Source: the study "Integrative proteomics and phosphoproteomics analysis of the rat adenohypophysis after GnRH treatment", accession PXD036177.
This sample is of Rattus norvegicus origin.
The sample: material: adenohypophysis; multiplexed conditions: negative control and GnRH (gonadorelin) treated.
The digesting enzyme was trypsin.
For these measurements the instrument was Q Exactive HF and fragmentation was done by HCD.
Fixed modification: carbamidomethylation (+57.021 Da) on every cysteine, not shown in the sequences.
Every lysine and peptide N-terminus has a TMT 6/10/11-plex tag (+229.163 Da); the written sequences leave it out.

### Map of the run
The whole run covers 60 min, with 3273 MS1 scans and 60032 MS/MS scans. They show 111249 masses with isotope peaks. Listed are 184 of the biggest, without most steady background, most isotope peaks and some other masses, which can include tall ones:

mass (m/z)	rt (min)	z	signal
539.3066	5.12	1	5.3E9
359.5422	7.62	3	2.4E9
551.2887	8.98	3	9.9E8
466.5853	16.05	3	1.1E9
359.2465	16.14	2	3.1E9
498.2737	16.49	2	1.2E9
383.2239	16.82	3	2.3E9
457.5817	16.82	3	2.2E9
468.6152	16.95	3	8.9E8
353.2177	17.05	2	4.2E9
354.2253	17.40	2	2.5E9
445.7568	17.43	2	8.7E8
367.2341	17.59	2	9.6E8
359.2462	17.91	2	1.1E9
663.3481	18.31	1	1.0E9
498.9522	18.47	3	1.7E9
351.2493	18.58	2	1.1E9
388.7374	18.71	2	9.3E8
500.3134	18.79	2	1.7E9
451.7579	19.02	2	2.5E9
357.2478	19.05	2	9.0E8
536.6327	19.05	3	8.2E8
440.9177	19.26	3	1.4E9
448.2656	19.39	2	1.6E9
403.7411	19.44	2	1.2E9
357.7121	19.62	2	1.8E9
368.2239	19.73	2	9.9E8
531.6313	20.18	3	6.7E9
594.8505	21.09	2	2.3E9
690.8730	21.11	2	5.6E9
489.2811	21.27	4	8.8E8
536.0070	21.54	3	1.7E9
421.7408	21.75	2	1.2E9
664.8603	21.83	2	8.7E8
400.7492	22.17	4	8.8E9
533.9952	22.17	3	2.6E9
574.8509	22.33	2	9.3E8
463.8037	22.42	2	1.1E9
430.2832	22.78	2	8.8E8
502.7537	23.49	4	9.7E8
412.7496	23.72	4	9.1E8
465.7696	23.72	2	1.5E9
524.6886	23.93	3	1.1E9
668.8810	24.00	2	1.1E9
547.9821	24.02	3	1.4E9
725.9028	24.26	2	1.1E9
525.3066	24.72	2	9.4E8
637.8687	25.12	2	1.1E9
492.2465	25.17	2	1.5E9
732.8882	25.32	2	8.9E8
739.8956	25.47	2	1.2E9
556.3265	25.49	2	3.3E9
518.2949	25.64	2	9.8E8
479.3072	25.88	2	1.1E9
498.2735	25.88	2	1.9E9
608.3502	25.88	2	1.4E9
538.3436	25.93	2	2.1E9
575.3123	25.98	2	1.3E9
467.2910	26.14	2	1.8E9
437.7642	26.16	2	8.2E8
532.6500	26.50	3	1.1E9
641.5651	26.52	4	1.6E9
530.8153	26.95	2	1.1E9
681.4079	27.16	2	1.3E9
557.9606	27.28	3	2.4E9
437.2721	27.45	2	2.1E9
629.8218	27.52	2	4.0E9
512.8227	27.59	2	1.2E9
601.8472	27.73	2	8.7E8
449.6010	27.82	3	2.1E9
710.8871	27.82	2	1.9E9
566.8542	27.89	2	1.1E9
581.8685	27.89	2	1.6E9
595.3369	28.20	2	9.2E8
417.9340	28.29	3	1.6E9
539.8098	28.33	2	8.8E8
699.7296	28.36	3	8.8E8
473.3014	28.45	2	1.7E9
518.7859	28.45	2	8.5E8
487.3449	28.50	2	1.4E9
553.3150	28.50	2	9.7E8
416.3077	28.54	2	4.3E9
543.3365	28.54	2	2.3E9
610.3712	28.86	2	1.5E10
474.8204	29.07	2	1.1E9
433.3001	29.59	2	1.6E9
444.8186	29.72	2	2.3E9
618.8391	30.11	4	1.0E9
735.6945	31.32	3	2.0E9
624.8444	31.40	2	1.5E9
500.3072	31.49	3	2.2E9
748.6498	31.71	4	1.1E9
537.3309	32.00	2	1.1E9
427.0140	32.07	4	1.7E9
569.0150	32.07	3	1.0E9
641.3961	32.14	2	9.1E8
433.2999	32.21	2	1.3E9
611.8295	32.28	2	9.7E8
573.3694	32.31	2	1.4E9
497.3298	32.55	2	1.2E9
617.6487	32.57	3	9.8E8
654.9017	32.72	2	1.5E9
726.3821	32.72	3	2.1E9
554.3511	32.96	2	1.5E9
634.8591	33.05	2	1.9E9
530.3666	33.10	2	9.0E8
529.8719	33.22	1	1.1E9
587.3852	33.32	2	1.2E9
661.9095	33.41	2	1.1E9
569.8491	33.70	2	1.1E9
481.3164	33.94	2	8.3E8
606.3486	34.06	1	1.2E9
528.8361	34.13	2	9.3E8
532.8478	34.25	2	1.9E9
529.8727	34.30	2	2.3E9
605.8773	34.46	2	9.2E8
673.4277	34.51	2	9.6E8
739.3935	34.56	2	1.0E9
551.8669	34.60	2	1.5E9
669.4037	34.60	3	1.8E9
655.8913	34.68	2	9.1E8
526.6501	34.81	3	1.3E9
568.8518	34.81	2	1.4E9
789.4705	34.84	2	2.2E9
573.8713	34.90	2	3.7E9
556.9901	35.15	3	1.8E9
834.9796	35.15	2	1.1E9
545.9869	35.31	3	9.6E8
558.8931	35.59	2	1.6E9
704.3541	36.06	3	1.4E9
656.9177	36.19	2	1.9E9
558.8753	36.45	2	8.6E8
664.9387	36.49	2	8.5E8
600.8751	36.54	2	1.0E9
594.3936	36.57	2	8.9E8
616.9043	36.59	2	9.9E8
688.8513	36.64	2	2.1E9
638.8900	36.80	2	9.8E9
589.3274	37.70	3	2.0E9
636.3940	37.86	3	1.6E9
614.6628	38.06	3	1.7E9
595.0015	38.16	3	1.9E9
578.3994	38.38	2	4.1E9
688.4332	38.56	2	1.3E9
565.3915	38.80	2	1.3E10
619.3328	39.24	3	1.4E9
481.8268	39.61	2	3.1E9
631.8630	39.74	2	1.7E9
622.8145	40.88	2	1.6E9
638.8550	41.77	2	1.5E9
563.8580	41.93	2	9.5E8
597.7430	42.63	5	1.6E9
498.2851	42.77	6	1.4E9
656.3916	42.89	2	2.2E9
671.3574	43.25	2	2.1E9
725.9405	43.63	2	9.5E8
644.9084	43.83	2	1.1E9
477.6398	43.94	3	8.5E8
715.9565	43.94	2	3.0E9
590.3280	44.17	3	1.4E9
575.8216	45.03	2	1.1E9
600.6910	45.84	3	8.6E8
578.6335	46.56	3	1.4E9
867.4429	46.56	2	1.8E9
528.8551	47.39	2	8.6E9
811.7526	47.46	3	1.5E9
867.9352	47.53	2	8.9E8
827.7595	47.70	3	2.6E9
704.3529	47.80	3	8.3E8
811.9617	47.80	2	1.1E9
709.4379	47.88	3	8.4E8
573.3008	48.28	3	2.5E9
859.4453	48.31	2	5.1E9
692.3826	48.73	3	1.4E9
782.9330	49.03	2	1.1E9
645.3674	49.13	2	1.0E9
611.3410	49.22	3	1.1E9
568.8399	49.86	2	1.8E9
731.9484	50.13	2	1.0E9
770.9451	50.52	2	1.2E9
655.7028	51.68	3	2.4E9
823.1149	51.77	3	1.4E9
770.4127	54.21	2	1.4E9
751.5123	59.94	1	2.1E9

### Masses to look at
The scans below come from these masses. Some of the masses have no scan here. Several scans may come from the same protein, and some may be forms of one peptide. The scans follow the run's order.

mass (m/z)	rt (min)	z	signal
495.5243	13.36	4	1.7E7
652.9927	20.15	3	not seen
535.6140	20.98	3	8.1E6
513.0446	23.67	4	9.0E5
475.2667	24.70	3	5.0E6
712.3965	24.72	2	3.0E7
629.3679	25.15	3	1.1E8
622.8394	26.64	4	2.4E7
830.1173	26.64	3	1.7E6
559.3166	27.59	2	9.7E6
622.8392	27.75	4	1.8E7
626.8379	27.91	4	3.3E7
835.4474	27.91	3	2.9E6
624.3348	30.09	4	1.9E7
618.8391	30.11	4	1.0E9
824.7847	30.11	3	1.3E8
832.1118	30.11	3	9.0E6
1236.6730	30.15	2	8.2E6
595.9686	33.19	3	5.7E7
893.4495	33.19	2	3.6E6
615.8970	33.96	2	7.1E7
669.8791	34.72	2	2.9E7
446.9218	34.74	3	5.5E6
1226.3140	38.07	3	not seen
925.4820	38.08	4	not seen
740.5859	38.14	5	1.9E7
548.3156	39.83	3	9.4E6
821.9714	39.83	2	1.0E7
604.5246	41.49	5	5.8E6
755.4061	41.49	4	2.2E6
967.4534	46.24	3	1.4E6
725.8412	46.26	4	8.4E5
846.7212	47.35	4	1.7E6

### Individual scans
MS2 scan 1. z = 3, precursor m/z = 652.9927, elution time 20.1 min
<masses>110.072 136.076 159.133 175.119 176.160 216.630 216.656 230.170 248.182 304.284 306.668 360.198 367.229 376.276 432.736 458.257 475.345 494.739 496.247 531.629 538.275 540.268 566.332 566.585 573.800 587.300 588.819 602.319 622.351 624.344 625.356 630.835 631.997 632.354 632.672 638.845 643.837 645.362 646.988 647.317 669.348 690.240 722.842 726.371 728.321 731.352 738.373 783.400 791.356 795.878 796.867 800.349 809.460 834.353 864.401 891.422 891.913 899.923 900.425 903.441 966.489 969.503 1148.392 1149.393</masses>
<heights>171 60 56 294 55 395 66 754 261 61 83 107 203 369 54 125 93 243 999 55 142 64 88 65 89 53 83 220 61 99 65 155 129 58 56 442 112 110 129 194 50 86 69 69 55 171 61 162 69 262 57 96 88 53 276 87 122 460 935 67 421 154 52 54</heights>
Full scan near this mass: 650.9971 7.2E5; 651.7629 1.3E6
Peaks accounted for: y1 (376.276), y2 (475.345), y7 (969.503), y11²⁺ (731.352), y12²⁺ (795.878), b1 (367.229), b4 (738.373), b6²⁺ (494.739), b12²⁺ (791.356), y11-NH3²⁺ (722.842), parent-H2O³⁺ (646.988), parent-NH3³⁺ (647.317), Imm-H (110.072), Imm-Y (136.076), intact tag (230.170)
Best candidate: HEQNIDCGGGYVK with a sodium ion in place of a proton (+21.982 Da) (unlocalised)
How sure: high
Protein: Calreticulin (Calr, P18418)

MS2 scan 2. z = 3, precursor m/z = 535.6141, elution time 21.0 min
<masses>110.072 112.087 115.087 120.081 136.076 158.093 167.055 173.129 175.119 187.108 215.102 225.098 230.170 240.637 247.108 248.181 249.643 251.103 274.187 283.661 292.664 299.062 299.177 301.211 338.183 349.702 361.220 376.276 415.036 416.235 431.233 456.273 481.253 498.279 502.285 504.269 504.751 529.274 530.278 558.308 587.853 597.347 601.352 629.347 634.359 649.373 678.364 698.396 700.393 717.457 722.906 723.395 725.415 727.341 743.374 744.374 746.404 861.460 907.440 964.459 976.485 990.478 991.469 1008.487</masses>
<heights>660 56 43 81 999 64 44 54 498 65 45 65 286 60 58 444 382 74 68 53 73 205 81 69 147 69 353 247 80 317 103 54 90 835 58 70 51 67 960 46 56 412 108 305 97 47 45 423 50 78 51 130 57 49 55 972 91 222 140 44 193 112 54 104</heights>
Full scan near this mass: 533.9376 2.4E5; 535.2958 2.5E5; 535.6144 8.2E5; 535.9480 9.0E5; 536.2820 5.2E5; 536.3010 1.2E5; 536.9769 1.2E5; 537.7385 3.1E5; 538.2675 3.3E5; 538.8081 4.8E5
Peaks accounted for: y1 (175.119), y2 (274.187), y3 (361.220), y4 (498.279), y4²⁺ (249.643), y5 (597.347), y5²⁺ (299.177), y6 (698.396), y6²⁺ (349.702), y7 (861.460), y7²⁺ (431.233), y8 (976.485), b1 (301.211), b2 (416.235), b3 (530.278), b4 (629.347), b5 (744.374), b6 (907.440), b7 (1008.487), y1-NH3 (158.093), y4-NH3 (481.253), y4-H2O²⁺ (240.637), y9-H2O²⁺ (529.274), b5-NH3 (727.341), b7-H2O (990.478), a3 (502.285), a4 (601.352), SV internal (187.108), VD internal (215.102), HS internal (225.098), TVH internal (338.183), Imm-H (110.072), Imm-R-NH3 (112.087), Imm-Y (136.076), intact tag (230.170)
Best candidate: AN[Deamidated]NVDYTVHSVR
How sure: very high
Protein: Tripeptidyl-peptidase 2 (Tpp2, Q64560)

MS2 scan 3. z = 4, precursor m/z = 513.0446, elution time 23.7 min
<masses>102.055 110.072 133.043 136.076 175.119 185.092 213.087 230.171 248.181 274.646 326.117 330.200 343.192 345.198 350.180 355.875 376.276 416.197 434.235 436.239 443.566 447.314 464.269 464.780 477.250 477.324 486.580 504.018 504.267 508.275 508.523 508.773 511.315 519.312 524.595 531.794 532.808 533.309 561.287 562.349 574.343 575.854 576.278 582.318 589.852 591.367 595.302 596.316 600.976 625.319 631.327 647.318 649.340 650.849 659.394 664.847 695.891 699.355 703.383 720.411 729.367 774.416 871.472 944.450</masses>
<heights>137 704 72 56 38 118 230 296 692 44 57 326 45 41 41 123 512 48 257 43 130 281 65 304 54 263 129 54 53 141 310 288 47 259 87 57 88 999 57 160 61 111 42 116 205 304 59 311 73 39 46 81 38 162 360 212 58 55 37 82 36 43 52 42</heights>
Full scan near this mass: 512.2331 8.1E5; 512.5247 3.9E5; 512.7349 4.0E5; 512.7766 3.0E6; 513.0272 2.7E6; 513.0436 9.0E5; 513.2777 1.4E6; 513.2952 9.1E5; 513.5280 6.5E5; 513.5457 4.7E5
Peaks accounted for: y1 (376.276), y2 (447.314), y4 (659.394), y4²⁺ (330.200), y5 (774.416), y6 (871.472), y6²⁺ (436.239), b1 (345.198), b4²⁺ (464.780), b5²⁺ (533.309), b5³⁺ (355.875), b6²⁺ (589.852), b8²⁺ (695.891), PD-CO internal (185.092), PD internal (213.087), PEHI internal (477.250), Imm-E (102.055), Imm-H (110.072), intact tag (230.171)
Best candidate: DKPEHIPDPDAK
How sure: very high
Protein: Calreticulin (Calr, P18418)

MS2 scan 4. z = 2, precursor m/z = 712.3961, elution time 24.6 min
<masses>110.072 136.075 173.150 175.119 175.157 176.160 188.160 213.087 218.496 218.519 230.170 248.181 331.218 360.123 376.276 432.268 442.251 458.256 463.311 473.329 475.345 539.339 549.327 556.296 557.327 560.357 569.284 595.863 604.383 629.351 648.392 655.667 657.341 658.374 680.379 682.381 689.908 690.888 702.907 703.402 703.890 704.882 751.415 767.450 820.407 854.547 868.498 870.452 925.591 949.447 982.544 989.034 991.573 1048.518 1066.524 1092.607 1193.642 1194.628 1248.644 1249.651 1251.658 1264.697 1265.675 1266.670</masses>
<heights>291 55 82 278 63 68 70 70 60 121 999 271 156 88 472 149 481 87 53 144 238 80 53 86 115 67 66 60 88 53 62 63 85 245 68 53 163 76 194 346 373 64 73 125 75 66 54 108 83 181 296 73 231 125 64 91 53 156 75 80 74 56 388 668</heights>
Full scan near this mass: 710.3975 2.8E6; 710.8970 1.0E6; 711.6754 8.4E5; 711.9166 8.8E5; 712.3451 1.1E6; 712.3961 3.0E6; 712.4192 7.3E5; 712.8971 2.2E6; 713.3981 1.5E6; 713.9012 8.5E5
Peaks accounted for: y1 (376.276), y2 (475.345), y3 (604.383), y4 (767.450), y5 (868.498), y6 (982.544), b2 (442.251), b3 (556.296), b4 (657.341), b5 (820.407), b6 (949.447), b7 (1048.518), a4 (629.351), parent-NH3²⁺ (703.890), Imm-Y (136.075), intact tag (230.170)
Best candidate: PDNTYEVK
How sure: very high
Protein: Calreticulin (Calr, P18418)

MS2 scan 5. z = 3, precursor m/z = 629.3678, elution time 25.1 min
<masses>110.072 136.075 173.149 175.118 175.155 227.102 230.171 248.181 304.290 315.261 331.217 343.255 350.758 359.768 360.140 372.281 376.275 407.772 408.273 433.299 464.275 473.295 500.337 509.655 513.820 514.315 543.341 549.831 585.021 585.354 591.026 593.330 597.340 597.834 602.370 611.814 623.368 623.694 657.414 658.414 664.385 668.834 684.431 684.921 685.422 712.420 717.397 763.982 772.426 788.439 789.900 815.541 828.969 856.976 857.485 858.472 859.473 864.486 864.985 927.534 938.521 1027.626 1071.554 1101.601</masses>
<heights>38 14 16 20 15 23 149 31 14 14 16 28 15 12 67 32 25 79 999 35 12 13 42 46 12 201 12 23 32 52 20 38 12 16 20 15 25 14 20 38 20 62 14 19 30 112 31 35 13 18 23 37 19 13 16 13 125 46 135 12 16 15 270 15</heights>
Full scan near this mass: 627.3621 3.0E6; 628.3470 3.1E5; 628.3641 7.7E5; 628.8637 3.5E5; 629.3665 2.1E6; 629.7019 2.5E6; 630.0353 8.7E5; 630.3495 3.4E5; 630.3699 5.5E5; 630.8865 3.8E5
Peaks accounted for: y3 (360.140), y4 (717.397), y5 (788.439), y6 (859.473), y8 (1071.554), y10²⁺ (772.426), b1 (343.255), b2²⁺ (350.758), b3 (815.541), b3²⁺ (408.273), b5 (1027.626), b5²⁺ (514.315), b6²⁺ (549.831), b7²⁺ (585.354), b8²⁺ (763.982), a1 (315.261), parent-H2O³⁺ (623.368), parent-NH3³⁺ (623.694), PE internal (227.102), KD internal (473.295), AAK internal (500.337), PDAAK internal (712.420), intact tag (230.171)
Best candidate: IKDPDAAKPED
How sure: very high
Protein: Calreticulin (Calr, P18418)

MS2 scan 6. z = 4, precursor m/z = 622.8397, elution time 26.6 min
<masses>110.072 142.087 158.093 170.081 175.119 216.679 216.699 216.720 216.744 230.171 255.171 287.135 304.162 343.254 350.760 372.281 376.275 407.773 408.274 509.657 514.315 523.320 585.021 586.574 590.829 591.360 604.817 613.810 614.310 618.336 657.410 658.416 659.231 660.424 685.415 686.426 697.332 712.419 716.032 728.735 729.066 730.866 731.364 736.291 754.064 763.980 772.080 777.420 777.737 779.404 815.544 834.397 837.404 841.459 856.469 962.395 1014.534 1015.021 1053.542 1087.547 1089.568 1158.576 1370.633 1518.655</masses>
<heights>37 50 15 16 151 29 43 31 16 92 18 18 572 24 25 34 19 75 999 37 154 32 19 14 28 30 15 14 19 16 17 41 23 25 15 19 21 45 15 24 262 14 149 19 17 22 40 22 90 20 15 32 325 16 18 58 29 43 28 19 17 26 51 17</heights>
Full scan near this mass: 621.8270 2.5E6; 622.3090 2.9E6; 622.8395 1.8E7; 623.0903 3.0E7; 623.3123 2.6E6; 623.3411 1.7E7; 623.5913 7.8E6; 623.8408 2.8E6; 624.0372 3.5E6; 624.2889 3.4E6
Relative to scan 5, the neutral mass is about 602.25 Da heavier. The peaks in common include that scan's b1, b2²⁺, b3, b3²⁺, b5²⁺ and b8²⁺. Shifted by that mass: scan 5's y3 to 962.395 (y7 here).
Peaks accounted for: y1 (175.119), y2 (304.162), y5 (736.291), y7 (962.395), y10²⁺ (731.364), y12²⁺ (837.404), y14³⁺ (716.032), b1 (343.254), b2²⁺ (350.760), b3 (815.544), b3²⁺ (408.274), b5²⁺ (514.315), b8²⁺ (763.980), b8³⁺ (509.657), b10³⁺ (585.021), b13³⁺ (729.066), b14³⁺ (772.080), y1-NH3 (158.093), y2-NH3 (287.135), parent-H2O⁴⁺ (618.336), PEDW[Oxidation]D internal (659.231), PDAAK internal (712.419), intact tag (230.171)
Best candidate: IKDPDAAKPEDW[Oxidation]DER
How sure: moderate
Protein: Calreticulin (Calr, P18418), if the peptide is right

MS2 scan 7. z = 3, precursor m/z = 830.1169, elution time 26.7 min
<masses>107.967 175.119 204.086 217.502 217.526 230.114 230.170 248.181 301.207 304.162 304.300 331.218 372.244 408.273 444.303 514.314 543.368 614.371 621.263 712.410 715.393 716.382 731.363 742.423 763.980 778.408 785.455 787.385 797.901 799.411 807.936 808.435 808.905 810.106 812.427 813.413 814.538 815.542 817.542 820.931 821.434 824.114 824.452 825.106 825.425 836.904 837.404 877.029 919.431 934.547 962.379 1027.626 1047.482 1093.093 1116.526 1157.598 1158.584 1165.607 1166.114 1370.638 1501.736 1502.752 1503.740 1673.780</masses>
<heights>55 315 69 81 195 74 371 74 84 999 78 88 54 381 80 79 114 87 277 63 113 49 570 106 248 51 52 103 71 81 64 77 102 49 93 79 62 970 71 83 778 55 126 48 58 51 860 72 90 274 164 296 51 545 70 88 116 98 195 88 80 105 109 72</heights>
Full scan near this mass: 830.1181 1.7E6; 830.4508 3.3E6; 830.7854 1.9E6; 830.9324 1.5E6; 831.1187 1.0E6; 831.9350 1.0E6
Against scan 5, this peptide measures about 602.25 Da heavier. Shared peaks include scan 5's b3, b3²⁺, b5, b5²⁺ and b8²⁺. Shifted by that mass: scan 5's y3 to 962.379 (y7 here).
Peaks accounted for: y1 (175.119), y2 (304.162), y4 (621.263), y7 (962.379), y10²⁺ (731.363), y12²⁺ (837.404), b3 (815.542), b3²⁺ (408.273), b5 (1027.626), b5²⁺ (514.314), b8²⁺ (763.980), b10²⁺ (877.029), b11²⁺ (934.547), b13²⁺ (1093.093), parent-H2O³⁺ (824.114), intact tag (230.170), parent-H2O³⁺ iso1 (824.452)
Best candidate: IKDPDAAKPEDW[Oxidation]DER
How sure: moderate
Protein: Calreticulin (Calr, P18418), if the peptide is right

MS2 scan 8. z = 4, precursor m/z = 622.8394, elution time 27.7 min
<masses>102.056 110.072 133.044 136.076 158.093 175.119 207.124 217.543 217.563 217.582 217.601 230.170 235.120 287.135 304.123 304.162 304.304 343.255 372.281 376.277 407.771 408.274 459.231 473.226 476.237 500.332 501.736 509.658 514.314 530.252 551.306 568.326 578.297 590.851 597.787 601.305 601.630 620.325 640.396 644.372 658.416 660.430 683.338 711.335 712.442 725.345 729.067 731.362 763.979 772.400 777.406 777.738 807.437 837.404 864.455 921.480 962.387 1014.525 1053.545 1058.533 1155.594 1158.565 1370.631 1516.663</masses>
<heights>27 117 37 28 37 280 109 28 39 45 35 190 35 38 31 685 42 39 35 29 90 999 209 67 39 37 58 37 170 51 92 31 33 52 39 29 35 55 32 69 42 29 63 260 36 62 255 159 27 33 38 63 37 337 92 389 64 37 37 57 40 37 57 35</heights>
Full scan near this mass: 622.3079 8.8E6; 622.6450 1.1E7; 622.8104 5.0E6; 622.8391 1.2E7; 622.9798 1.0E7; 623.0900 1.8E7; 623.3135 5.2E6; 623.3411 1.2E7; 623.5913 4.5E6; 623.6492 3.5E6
Peaks accounted for: y1 (175.119), y2 (304.162), y7 (962.387), y10²⁺ (731.362), y12²⁺ (837.404), b1 (343.255), b3²⁺ (408.274), b5²⁺ (514.314), b8²⁺ (763.979), b8³⁺ (509.658), b13³⁺ (729.067), y1-NH3 (158.093), y2-NH3 (287.135), Imm-E (102.056), intact tag (230.170)
Best candidate: IKDPDAAKPEDW[Oxidation]DER
How sure: very low
Alternative assignments: IKDPDAAKP[Oxidation]EDWDER, very low
Protein: Calreticulin (Calr, P18418), if the peptide is right

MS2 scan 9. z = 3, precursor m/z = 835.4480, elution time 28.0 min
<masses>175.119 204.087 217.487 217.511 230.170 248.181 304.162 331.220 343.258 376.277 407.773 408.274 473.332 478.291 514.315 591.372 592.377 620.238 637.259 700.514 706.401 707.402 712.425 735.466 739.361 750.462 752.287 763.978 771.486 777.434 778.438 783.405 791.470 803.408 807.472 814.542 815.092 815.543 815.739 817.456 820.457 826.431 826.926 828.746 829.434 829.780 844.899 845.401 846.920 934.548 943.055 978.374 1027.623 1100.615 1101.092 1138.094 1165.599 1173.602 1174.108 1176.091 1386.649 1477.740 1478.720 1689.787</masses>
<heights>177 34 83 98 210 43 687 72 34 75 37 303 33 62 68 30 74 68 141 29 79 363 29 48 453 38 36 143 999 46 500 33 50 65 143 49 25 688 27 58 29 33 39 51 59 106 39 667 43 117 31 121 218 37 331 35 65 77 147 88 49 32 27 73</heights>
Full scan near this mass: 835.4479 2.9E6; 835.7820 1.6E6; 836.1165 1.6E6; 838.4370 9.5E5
Against scan 5, the neutral mass is about 618.24 Da heavier. Shared peaks include that scan's b1, b3, b3²⁺, b5, b5²⁺ and b8²⁺. Moved by the same mass: that scan's y3 to 978.374 (y7 here), y8 to 1689.787 (y12 here).
Peaks accounted for: y1 (175.119), y2 (304.162), y4 (637.259), y5 (752.287), y7 (978.374), y10²⁺ (739.361), y12 (1689.787), y12²⁺ (845.401), b1 (343.258), b2 (700.514), b3 (815.543), b3²⁺ (408.274), b5 (1027.623), b5²⁺ (514.315), b8²⁺ (763.978), b11²⁺ (934.548), b13²⁺ (1101.092), b14²⁺ (1165.599), y4-NH3 (620.238), parent-H2O³⁺ (829.434), parent-NH3³⁺ (829.780), PDAAK internal (712.425), intact tag (230.170)
Best candidate: IKDPDAAKPEDW[Dioxidation]DER
How sure: high
Protein: Calreticulin (Calr, P18418)

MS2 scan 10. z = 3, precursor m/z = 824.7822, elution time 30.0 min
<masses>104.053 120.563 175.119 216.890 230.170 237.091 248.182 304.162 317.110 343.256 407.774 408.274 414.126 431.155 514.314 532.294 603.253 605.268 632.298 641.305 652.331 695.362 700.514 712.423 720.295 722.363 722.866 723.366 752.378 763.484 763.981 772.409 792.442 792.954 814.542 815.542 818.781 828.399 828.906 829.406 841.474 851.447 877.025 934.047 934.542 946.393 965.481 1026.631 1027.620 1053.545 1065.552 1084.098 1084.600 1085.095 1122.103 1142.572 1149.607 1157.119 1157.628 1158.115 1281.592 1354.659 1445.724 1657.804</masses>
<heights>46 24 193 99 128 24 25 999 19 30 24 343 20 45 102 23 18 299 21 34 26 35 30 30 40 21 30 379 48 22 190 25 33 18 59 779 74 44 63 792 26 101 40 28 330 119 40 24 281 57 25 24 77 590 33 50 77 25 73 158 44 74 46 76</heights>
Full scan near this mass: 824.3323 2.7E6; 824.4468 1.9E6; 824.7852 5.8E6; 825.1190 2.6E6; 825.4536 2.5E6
Compared with scan 9, the neutral mass is about 32.00 Da lighter. Shared peaks include that scan's b3, b3²⁺, b5, b5²⁺, b8²⁺, b11²⁺, y1 and y2. Shifted by that mass, divided by the ion's charge: that scan's b13²⁺ to 1085.095, b14²⁺ to 1149.607, y4 to 605.268, y5 to 720.295, y7 to 946.393.
Peaks accounted for: y1 (175.119), y2 (304.162), y4 (605.268), y5 (720.295), y7 (946.393), y8²⁺ (652.331), y10 (1445.724), y10²⁺ (723.366), y12 (1657.804), y12²⁺ (829.406), y14²⁺ (1065.552), b1 (343.256), b2 (700.514), b3 (815.542), b3²⁺ (408.274), b5 (1027.620), b5²⁺ (514.314), b8²⁺ (763.981), b10²⁺ (877.025), b11²⁺ (934.542), b13²⁺ (1085.095), b14²⁺ (1149.607), parent-H2O³⁺ (818.781), EDW internal (431.155), PDAAK internal (712.423), intact tag (230.170)
Best candidate: IKDPDAAKPEDWDER
How sure: very high
Protein: Calreticulin (Calr, P18418)

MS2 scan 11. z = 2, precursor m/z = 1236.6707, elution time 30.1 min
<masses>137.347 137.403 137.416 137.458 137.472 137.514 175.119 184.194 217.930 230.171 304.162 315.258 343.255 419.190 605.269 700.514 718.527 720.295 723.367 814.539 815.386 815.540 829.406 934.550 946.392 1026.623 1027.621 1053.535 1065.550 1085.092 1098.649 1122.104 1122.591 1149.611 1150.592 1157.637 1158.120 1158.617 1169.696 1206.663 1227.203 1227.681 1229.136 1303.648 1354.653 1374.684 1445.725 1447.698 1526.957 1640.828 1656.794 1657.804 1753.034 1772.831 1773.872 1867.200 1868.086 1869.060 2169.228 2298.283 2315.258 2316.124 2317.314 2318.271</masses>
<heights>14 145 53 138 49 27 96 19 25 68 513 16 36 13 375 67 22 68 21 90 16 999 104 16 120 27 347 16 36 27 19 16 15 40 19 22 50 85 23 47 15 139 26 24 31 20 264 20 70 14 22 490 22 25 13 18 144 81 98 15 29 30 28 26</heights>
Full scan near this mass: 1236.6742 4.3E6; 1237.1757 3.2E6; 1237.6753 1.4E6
The same neutral mass as scan 10, in a different charge state and at about the same time. Shared peaks include scan 10's y4, y5, y7, y10, y10²⁺, y12, y12²⁺ and y14²⁺.
Peaks accounted for: y1 (175.119), y2 (304.162), y3 (419.190), y4 (605.269), y5 (720.295), y7 (946.392), y8 (1303.648), y9 (1374.684), y10 (1445.725), y10²⁺ (723.367), y12 (1657.804), y12²⁺ (829.406), y13 (1772.831), y14²⁺ (1065.550), b1 (343.255), b2 (700.514), b3 (815.540), b5 (1027.621), b6 (1098.649), b7 (1169.696), b8 (1526.957), b10 (1753.034), b11 (1868.086), b11²⁺ (934.550), b13²⁺ (1085.092), b14²⁺ (1149.611), a1 (315.258), intact tag (230.171)
Best candidate: IKDPDAAKPEDWDER
How sure: very high
Protein: Calreticulin (Calr, P18418)

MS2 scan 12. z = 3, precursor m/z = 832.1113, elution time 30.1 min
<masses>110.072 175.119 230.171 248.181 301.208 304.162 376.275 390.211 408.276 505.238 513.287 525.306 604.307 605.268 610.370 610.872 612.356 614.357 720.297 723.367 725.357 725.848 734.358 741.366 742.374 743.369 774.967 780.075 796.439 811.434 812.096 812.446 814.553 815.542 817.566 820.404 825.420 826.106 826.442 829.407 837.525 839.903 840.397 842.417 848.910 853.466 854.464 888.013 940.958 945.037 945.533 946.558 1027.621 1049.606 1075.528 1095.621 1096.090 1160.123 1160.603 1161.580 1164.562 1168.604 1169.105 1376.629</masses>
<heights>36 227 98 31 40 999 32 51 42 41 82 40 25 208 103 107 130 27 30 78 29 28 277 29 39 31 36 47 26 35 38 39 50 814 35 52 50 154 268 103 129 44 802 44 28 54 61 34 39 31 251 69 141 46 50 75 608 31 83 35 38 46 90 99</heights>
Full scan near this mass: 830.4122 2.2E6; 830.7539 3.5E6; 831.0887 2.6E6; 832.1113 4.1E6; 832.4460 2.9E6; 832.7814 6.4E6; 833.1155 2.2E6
Against scan 11, this peptide measures about 21.99 Da heavier. Shared peaks include that scan's y1, y2, y4, y5, y10²⁺ and y12²⁺. Shifted by that mass, divided by the ion's charge: scan 11's b3 to 837.525, b5 to 1049.606, b11²⁺ to 945.533, b13²⁺ to 1096.090, b14²⁺ to 1160.603.
Peaks accounted for: y1 (175.119), y2 (304.162), y4 (605.268), y5 (720.297), y10²⁺ (723.367), y12²⁺ (829.407), b3 (837.525), b5 (1049.606), b5²⁺ (525.306), b8²⁺ (774.967), b10²⁺ (888.013), b11²⁺ (945.533), b13²⁺ (1096.090), b14²⁺ (1160.603), y12-H2O²⁺ (820.404), parent-H2O³⁺ (826.106), parent-NH3³⁺ (826.442), intact tag (230.171)
Best candidate: IKDPDAAKPEDWDER, carrying a sodium ion in place of a proton (+21.982 Da) at an undetermined site
How sure: high
Protein: Calreticulin (Calr, P18418)

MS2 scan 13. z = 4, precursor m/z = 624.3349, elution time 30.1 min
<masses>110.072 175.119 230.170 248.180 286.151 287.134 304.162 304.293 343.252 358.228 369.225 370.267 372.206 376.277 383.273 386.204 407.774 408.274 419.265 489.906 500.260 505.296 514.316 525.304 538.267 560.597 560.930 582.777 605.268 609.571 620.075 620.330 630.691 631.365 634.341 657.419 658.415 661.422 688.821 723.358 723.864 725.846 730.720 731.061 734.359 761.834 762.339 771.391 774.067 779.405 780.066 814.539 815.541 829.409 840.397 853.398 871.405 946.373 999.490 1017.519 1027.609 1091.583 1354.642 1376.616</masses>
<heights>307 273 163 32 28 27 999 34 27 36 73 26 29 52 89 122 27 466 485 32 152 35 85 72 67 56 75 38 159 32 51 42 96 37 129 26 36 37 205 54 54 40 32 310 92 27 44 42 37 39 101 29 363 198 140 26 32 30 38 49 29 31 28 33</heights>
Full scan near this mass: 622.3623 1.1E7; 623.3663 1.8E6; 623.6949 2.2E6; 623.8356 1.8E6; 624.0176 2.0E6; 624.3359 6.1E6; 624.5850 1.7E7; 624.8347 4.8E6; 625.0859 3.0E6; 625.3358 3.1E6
Peaks accounted for: nothing assigned
Best candidate: not identified

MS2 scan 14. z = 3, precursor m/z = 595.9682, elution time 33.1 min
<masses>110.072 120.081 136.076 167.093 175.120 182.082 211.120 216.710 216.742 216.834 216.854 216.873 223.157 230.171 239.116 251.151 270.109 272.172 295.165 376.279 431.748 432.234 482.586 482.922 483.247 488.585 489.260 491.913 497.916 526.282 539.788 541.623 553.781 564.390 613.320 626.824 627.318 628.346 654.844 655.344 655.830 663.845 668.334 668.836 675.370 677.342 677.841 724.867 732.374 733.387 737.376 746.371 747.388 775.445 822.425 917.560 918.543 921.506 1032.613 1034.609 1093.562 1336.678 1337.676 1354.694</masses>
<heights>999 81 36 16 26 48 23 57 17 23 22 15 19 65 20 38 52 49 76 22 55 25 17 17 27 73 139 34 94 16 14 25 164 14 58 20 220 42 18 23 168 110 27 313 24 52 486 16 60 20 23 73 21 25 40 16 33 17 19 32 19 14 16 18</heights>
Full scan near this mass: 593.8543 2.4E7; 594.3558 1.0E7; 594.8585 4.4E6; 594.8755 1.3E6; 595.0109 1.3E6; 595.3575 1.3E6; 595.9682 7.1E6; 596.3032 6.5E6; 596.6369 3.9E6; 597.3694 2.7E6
Peaks accounted for: y1 (182.082), y2 (295.165), b3²⁺ (431.748), b4²⁺ (489.260), b5²⁺ (553.781), b6²⁺ (627.318), b7²⁺ (677.841), b8²⁺ (746.371), b7-H2O²⁺ (668.836), TH-CO internal (211.120), HL-CO internal (223.157), TH internal (239.116), HL internal (251.151), Imm-H (110.072), Imm-F (120.081), Imm-Y (136.076), intact tag (230.171)
Best candidate: CKDDEFTHLY
How sure: very high
Protein: Calreticulin (Calr, P18418)

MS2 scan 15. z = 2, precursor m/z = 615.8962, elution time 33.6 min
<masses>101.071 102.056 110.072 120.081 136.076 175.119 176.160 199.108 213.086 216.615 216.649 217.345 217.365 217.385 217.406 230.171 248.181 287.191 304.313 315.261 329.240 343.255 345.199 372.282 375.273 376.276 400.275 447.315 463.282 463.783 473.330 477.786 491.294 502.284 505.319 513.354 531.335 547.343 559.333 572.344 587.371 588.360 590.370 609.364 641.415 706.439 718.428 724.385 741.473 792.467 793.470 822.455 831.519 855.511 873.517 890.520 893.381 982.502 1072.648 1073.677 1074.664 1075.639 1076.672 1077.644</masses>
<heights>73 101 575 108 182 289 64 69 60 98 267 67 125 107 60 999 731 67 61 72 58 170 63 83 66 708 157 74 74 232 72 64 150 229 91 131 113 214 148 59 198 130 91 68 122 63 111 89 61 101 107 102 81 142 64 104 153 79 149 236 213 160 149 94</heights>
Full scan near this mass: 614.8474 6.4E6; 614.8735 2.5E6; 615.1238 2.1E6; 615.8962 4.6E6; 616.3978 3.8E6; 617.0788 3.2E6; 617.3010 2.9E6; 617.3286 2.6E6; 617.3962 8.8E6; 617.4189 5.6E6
Peaks accounted for: y1 (376.276), y2 (491.294), y3 (590.370), y4 (718.428), y5 (831.519), b1 (287.191), b2 (400.275), b3 (513.354), b4 (641.415), b6 (855.511), a2 (372.282), Imm-Q (101.071), intact tag (230.171)
Best candidate: GIIQVDK
How sure: high
Alternative assignments: GILQVDK, very low
Protein: Tripeptidyl-peptidase 2 (Tpp2, Q64560) (or a close relative)

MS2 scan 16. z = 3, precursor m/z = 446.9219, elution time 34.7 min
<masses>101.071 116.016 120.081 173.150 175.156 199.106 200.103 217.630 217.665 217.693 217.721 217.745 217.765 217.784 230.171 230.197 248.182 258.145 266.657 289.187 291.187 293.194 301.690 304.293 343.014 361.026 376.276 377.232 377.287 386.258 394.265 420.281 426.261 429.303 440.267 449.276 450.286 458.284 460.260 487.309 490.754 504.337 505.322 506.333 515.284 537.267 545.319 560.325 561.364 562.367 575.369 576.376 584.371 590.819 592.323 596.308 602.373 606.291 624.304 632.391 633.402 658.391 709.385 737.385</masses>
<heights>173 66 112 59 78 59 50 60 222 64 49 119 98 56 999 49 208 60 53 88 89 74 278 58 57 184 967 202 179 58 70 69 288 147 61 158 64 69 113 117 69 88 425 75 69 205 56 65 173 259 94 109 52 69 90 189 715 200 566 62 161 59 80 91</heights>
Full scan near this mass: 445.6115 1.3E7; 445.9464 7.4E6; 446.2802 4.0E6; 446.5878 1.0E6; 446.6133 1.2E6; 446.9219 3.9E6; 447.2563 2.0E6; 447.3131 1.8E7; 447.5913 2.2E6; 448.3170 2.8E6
Peaks accounted for: y1 (376.276), y2 (505.322), y3 (602.373), y3²⁺ (301.690), b2 (537.267), b3 (624.304), b4 (737.385), y2-H2O (487.309), b3-H2O (606.291), a3 (596.308), Imm-F (120.081), intact tag (230.171)
Best candidate: FCSLPEK
How sure: very high
Protein: Tripeptidyl-peptidase 2 (Tpp2, Q64560)

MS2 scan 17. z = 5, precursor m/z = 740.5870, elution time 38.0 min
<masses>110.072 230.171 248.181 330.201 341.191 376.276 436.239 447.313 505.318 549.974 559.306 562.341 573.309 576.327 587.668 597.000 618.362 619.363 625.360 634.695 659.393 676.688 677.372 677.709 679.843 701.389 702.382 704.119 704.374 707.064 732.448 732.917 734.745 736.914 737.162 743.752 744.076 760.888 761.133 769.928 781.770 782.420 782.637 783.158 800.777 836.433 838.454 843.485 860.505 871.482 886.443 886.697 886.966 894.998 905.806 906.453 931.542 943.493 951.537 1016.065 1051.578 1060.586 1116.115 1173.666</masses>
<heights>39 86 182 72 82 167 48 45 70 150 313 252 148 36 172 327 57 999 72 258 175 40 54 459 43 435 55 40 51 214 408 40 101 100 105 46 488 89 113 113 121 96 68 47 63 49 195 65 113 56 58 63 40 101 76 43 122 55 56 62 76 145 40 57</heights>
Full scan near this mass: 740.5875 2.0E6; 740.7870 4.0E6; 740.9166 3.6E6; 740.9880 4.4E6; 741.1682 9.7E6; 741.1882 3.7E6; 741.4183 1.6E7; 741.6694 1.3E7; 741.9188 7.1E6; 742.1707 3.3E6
Peaks accounted for: y1 (376.276), y2 (447.313), y3 (562.341), y4 (659.393), y4²⁺ (330.201), y6 (871.482), y6²⁺ (436.239), y11³⁺ (576.327), y13³⁺ (676.688), b3 (573.309), b6 (886.443), b11²⁺ (836.433), b18³⁺ (943.493), Imm-H (110.072), intact tag (230.171)
Best candidate: IDDPTDSKPEDWDKPEHIPDPDAK and a sodium ion in place of a proton (+21.982 Da), position not fixed by the fragments
How sure: low
Protein: Calreticulin (Calr, P18418), if the peptide is right

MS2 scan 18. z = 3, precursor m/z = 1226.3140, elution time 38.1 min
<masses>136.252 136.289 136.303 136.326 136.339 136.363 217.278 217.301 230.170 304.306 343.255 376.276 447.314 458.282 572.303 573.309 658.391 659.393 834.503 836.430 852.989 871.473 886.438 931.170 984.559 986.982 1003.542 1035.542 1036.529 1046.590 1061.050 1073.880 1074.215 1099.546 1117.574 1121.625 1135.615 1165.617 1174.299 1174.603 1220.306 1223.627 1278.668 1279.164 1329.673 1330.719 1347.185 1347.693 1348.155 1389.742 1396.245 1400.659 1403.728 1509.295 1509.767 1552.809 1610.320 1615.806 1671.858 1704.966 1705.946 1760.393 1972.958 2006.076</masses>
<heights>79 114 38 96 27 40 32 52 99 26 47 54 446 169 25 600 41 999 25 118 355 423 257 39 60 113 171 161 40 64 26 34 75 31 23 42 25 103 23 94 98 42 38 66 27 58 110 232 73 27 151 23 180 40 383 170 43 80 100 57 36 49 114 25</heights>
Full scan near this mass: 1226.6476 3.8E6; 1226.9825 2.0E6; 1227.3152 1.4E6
Against scan 3, this peptide measures about 1627.77 Da heavier. Shared peaks include that scan's y1, y2, y4 and y6. Moved by the same mass, divided by the ion's charge: that scan's b1 to 1972.958 (b13 here), b4²⁺ to 1278.668 (b16²⁺ here), b5²⁺ to 1347.185 (b17²⁺ here), b6²⁺ to 1403.728 (b18²⁺ here), b8²⁺ to 1509.767 (b20²⁺ here).
Peaks accounted for: y1 (376.276), y2 (447.314), y4 (659.393), y6 (871.473), y7 (984.559), y8 (1121.625), y11 (1704.966), y11²⁺ (852.989), y13 (2006.076), y13²⁺ (1003.542), y14²⁺ (1061.050), y18²⁺ (1396.245), y21²⁺ (1552.809), y21³⁺ (1035.542), y22²⁺ (1610.320), y22³⁺ (1073.880), b1 (343.255), b2 (458.282), b3 (573.309), b6 (886.438), b8 (1330.719), b11 (1671.858), b11²⁺ (836.430), b13 (1972.958), b13²⁺ (986.982), b14²⁺ (1165.617), b16²⁺ (1278.668), b17²⁺ (1347.185), b18²⁺ (1403.728), b20²⁺ (1509.767), b22²⁺ (1615.806), parent-H2O³⁺ (1220.306), intact tag (230.170), y22³⁺ iso1 (1074.215), b16²⁺ iso1 (1279.164), b17²⁺ iso1 (1347.693)
Best candidate: IDDPTDSKPEDWDKPEHIPDPDAK
How sure: very high
Protein: Calreticulin (Calr, P18418)

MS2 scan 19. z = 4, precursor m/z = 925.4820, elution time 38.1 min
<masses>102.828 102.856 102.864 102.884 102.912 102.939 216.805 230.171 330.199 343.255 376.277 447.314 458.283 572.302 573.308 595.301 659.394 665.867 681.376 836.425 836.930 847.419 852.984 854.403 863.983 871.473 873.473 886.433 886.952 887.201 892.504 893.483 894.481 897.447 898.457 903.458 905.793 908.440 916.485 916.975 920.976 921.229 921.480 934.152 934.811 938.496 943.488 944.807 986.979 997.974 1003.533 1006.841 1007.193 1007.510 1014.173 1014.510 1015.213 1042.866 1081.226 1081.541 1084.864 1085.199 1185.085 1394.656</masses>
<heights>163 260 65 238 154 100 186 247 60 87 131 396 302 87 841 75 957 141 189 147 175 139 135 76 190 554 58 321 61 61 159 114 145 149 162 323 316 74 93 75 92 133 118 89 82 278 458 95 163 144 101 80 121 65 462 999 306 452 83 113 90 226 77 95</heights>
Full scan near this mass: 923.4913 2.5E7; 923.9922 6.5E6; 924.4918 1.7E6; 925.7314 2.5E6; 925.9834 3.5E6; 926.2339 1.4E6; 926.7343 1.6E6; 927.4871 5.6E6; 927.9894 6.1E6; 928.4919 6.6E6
Relative to scan 18, this peptide measures about 21.98 Da heavier. The peaks in common include scan 18's b3, b6, b11²⁺, y1, y2, y4, y6 and y11²⁺. Moved by the same mass, divided by the ion's charge: that scan's b13²⁺ to 997.974, y21³⁺ to 1042.866, y22³⁺ to 1081.226.
Peaks accounted for: y1 (376.277), y2 (447.314), y4 (659.394), y4²⁺ (330.199), y6 (871.473), y11²⁺ (852.984), y12²⁺ (921.480), y16²⁺ (1185.085), y18³⁺ (938.496), y21³⁺ (1042.866), y22³⁺ (1081.226), b1 (343.255), b2 (458.283), b3 (573.308), b6 (886.433), b8²⁺ (665.867), b11²⁺ (836.425), b13²⁺ (997.974), b17³⁺ (905.793), b18³⁺ (943.488), b20³⁺ (1014.173), b22³⁺ (1084.864), parent-H2O⁴⁺ (920.976), parent-NH3⁴⁺ (921.229), intact tag (230.171), b11²⁺ iso1 (836.930), b20³⁺ iso1 (1014.510), b22³⁺ iso1 (1085.199)
Best candidate: IDDPTDSKPEDWDKPEHIPDPDAK with a sodium ion in place of a proton (+21.982 Da); the site is not settled
How sure: high
Protein: Calreticulin (Calr, P18418)

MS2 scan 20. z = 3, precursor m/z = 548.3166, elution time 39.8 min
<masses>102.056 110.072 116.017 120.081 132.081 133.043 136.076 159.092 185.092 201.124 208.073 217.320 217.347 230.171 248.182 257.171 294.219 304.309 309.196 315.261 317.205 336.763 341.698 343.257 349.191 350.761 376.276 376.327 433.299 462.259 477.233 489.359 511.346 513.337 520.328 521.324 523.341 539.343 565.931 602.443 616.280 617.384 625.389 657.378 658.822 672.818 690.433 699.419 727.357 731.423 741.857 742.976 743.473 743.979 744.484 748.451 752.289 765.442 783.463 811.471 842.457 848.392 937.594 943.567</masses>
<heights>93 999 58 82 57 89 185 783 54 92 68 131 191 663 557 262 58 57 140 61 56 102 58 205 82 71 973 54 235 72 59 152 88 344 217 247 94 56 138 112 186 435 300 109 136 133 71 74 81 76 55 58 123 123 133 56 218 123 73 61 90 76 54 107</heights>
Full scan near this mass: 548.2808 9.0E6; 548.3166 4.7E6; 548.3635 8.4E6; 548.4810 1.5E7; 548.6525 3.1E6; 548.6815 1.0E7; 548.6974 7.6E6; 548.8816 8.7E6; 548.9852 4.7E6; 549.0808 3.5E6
Peaks accounted for: y1 (376.276), y2 (433.299), y3 (520.328), y4 (617.384), y4²⁺ (309.196), y5 (731.423), b1 (343.257), b3 (511.346), b4 (625.389), b5 (811.471), a1 (315.261), Imm-W (159.092), intact tag (230.171)
Best candidate: IPANWTNPSGK
How sure: very high
Protein: Tripeptidyl-peptidase 2 (Tpp2, Q64560)

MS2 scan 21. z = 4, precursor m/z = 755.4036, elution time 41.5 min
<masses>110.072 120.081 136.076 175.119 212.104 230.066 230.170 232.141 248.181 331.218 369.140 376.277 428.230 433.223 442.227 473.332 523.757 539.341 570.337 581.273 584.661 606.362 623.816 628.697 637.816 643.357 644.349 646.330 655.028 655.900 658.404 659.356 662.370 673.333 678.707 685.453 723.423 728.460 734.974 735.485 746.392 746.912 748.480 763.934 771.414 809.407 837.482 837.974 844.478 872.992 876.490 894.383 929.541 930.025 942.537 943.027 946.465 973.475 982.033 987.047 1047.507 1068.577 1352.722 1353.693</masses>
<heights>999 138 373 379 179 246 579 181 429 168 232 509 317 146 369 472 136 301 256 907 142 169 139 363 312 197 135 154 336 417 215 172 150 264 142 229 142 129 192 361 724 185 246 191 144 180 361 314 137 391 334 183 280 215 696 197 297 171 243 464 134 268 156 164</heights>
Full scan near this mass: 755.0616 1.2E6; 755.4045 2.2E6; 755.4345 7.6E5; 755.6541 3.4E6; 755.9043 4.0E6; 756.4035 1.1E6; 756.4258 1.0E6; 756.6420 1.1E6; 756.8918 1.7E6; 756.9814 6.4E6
Peaks accounted for: y1 (175.119), y5 (570.337), y8²⁺ (606.362), y9²⁺ (655.900), y11²⁺ (763.934), y13²⁺ (872.992), y14²⁺ (929.541), y15²⁺ (987.047), y16²⁺ (1068.577), b4 (659.356), b5 (746.392), b6²⁺ (442.227), b7²⁺ (523.757), b8²⁺ (581.273), b9²⁺ (637.816), b10²⁺ (673.333), b6-H2O²⁺ (433.223), Imm-H (110.072), Imm-F (120.081), Imm-Y (136.076), intact tag (230.170)
Best candidate: VNESSHYDLAFTDVHFKPGQIR
How sure: very high
Protein: Tripeptidyl-peptidase 2 (Tpp2, Q64560)

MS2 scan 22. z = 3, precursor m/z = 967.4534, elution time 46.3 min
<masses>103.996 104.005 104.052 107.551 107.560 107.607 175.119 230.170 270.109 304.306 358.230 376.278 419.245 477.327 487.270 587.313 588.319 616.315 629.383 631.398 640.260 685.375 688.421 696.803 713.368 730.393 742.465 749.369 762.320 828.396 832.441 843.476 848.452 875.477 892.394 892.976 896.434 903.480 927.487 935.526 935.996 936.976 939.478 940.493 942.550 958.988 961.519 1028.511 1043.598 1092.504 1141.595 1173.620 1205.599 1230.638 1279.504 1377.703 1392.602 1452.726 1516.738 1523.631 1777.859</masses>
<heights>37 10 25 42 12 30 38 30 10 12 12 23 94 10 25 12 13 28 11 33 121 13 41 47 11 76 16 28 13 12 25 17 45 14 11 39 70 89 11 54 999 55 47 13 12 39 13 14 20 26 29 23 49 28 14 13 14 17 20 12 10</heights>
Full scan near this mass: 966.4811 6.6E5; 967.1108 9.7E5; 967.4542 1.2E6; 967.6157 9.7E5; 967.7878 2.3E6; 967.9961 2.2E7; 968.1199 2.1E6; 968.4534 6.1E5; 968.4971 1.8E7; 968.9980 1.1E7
Peaks accounted for: y1 (376.278), y2 (477.327), y4 (631.398), y5 (688.421), y6 (848.452), y9 (1173.620), y9²⁺ (587.313), y10 (1230.638), y11 (1377.703), b9 (1279.504), b9²⁺ (640.260), b10 (1392.602), b10²⁺ (696.803), b11 (1523.631), b11²⁺ (762.320), Imm-M (104.052), intact tag (230.170)
Best candidate: DMHGDSEYN[Deamidated]IMFGPDICGPGTK
How sure: high
Protein: Calreticulin (Calr, P18418)

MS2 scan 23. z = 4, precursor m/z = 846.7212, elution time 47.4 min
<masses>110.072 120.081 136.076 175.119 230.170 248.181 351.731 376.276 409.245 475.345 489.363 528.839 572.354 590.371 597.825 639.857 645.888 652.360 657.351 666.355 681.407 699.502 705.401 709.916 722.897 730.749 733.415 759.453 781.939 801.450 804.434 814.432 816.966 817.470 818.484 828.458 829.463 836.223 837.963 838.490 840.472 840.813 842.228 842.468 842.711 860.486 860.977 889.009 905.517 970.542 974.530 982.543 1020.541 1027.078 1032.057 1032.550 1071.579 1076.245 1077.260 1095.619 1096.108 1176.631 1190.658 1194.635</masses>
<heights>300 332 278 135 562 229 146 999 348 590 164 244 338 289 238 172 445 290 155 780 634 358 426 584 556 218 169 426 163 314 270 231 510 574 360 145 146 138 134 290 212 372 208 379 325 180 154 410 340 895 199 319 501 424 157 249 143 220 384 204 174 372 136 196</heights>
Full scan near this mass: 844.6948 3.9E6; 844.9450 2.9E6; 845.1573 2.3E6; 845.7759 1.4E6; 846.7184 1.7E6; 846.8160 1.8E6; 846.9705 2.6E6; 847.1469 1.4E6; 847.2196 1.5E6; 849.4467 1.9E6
Against scan 4, the neutral mass is about 1960.08 Da heavier. Shared peaks include that scan's y1, y2 and y6.
Peaks accounted for: y1 (376.276), y2 (475.345), y6 (982.543), y11²⁺ (781.939), y12²⁺ (838.490), y13²⁺ (889.009), y14²⁺ (970.542), y15²⁺ (1027.078), b2²⁺ (351.731), b3²⁺ (409.245), b6 (1194.635), b6²⁺ (597.825), b7²⁺ (666.355), b8²⁺ (722.897), b9²⁺ (804.434), b14²⁺ (1095.619), b14³⁺ (730.749), b16³⁺ (801.450), b6-H2O (1176.631), b7-H2O²⁺ (657.351), parent-NH3⁴⁺ (842.468), Imm-H (110.072), Imm-F (120.081), Imm-Y (136.076), intact tag (230.170)
Best candidate: KDDEFTHLYTLIVRPDNTYEVK
How sure: very high
Protein: Calreticulin (Calr, P18418)

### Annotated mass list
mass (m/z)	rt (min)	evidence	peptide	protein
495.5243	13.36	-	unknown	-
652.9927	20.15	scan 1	HEQNIDCGGGYVK and a sodium ion in place of a proton (+21.982 Da), position not fixed by the fragments	Calr
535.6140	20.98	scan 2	AN[Deamidated]NVDYTVHSVR	Tpp2
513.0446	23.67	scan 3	DKPEHIPDPDAK	Calr
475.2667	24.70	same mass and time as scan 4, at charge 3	PDNTYEVK	Calr
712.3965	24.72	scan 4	PDNTYEVK	Calr
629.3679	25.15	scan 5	IKDPDAAKPED	Calr
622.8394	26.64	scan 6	IKDPDAAKPEDW[Oxidation]DER (uncertain)	Calr, if the peptide is right
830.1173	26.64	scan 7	IKDPDAAKPEDW[Oxidation]DER (uncertain)	Calr, if the peptide is right
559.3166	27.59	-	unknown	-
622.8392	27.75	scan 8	IKDPDAAKPEDW[Oxidation]DER (only a guess)	Calr, if the peptide is right
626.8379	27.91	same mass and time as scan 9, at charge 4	IKDPDAAKPEDW[Dioxidation]DER	Calr
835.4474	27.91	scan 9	IKDPDAAKPEDW[Dioxidation]DER	Calr
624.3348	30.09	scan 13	unknown	-
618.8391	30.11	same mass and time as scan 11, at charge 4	IKDPDAAKPEDWDER	Calr
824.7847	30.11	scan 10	IKDPDAAKPEDWDER	Calr
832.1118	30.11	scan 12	IKDPDAAKPEDWDER with a sodium ion in place of a proton (+21.982 Da) (unlocalised)	Calr
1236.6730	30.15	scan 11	IKDPDAAKPEDWDER	Calr
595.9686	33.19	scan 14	CKDDEFTHLY	Calr
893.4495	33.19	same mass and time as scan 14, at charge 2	CKDDEFTHLY	Calr
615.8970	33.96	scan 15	GIIQVDK	Tpp2 (or a close relative)
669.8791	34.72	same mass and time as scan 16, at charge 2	FCSLPEK	Tpp2
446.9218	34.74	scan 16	FCSLPEK	Tpp2
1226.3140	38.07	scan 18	IDDPTDSKPEDWDKPEHIPDPDAK	Calr
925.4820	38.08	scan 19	IDDPTDSKPEDWDKPEHIPDPDAK + a sodium ion in place of a proton (+21.982 Da) (site open)	Calr
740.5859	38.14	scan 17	IDDPTDSKPEDWDKPEHIPDPDAK, carrying a sodium ion in place of a proton (+21.982 Da) at an undetermined site (only a guess)	Calr, if the peptide is right
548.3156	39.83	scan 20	IPANWTNPSGK	Tpp2
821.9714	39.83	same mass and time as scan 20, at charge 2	IPANWTNPSGK	Tpp2
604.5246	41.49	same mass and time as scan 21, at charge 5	VNESSHYDLAFTDVHFKPGQIR	Tpp2
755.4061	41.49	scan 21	VNESSHYDLAFTDVHFKPGQIR	Tpp2
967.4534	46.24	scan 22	DMHGDSEYN[Deamidated]IMFGPDICGPGTK	Calr
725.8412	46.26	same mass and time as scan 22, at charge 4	DMHGDSEYN[Deamidated]IMFGPDICGPGTK	Calr
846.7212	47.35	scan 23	KDDEFTHLYTLIVRPDNTYEVK	Calr

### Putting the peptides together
- Scans 1, 3, 4, 5, 9, 10, 11, 12, 14, 18, 19, 22 and 23: 9 peptides of Calreticulin (Calr, P18418). These scans cover residues 99-111, 121-142, 163-185, 208-222 and 225-248 of its 416 residues. Scans 6, 7, 8 and 17 may belong here too.
- Scans 2, 15, 16, 20 and 21: 5 peptides of Tripeptidyl-peptidase 2 (Tpp2, Q64560). These scans cover residues 99-109, 468-479, 500-506, 639-660 and 709-715 of its 1249 residues. 1 of the peptides could also come from a close relative.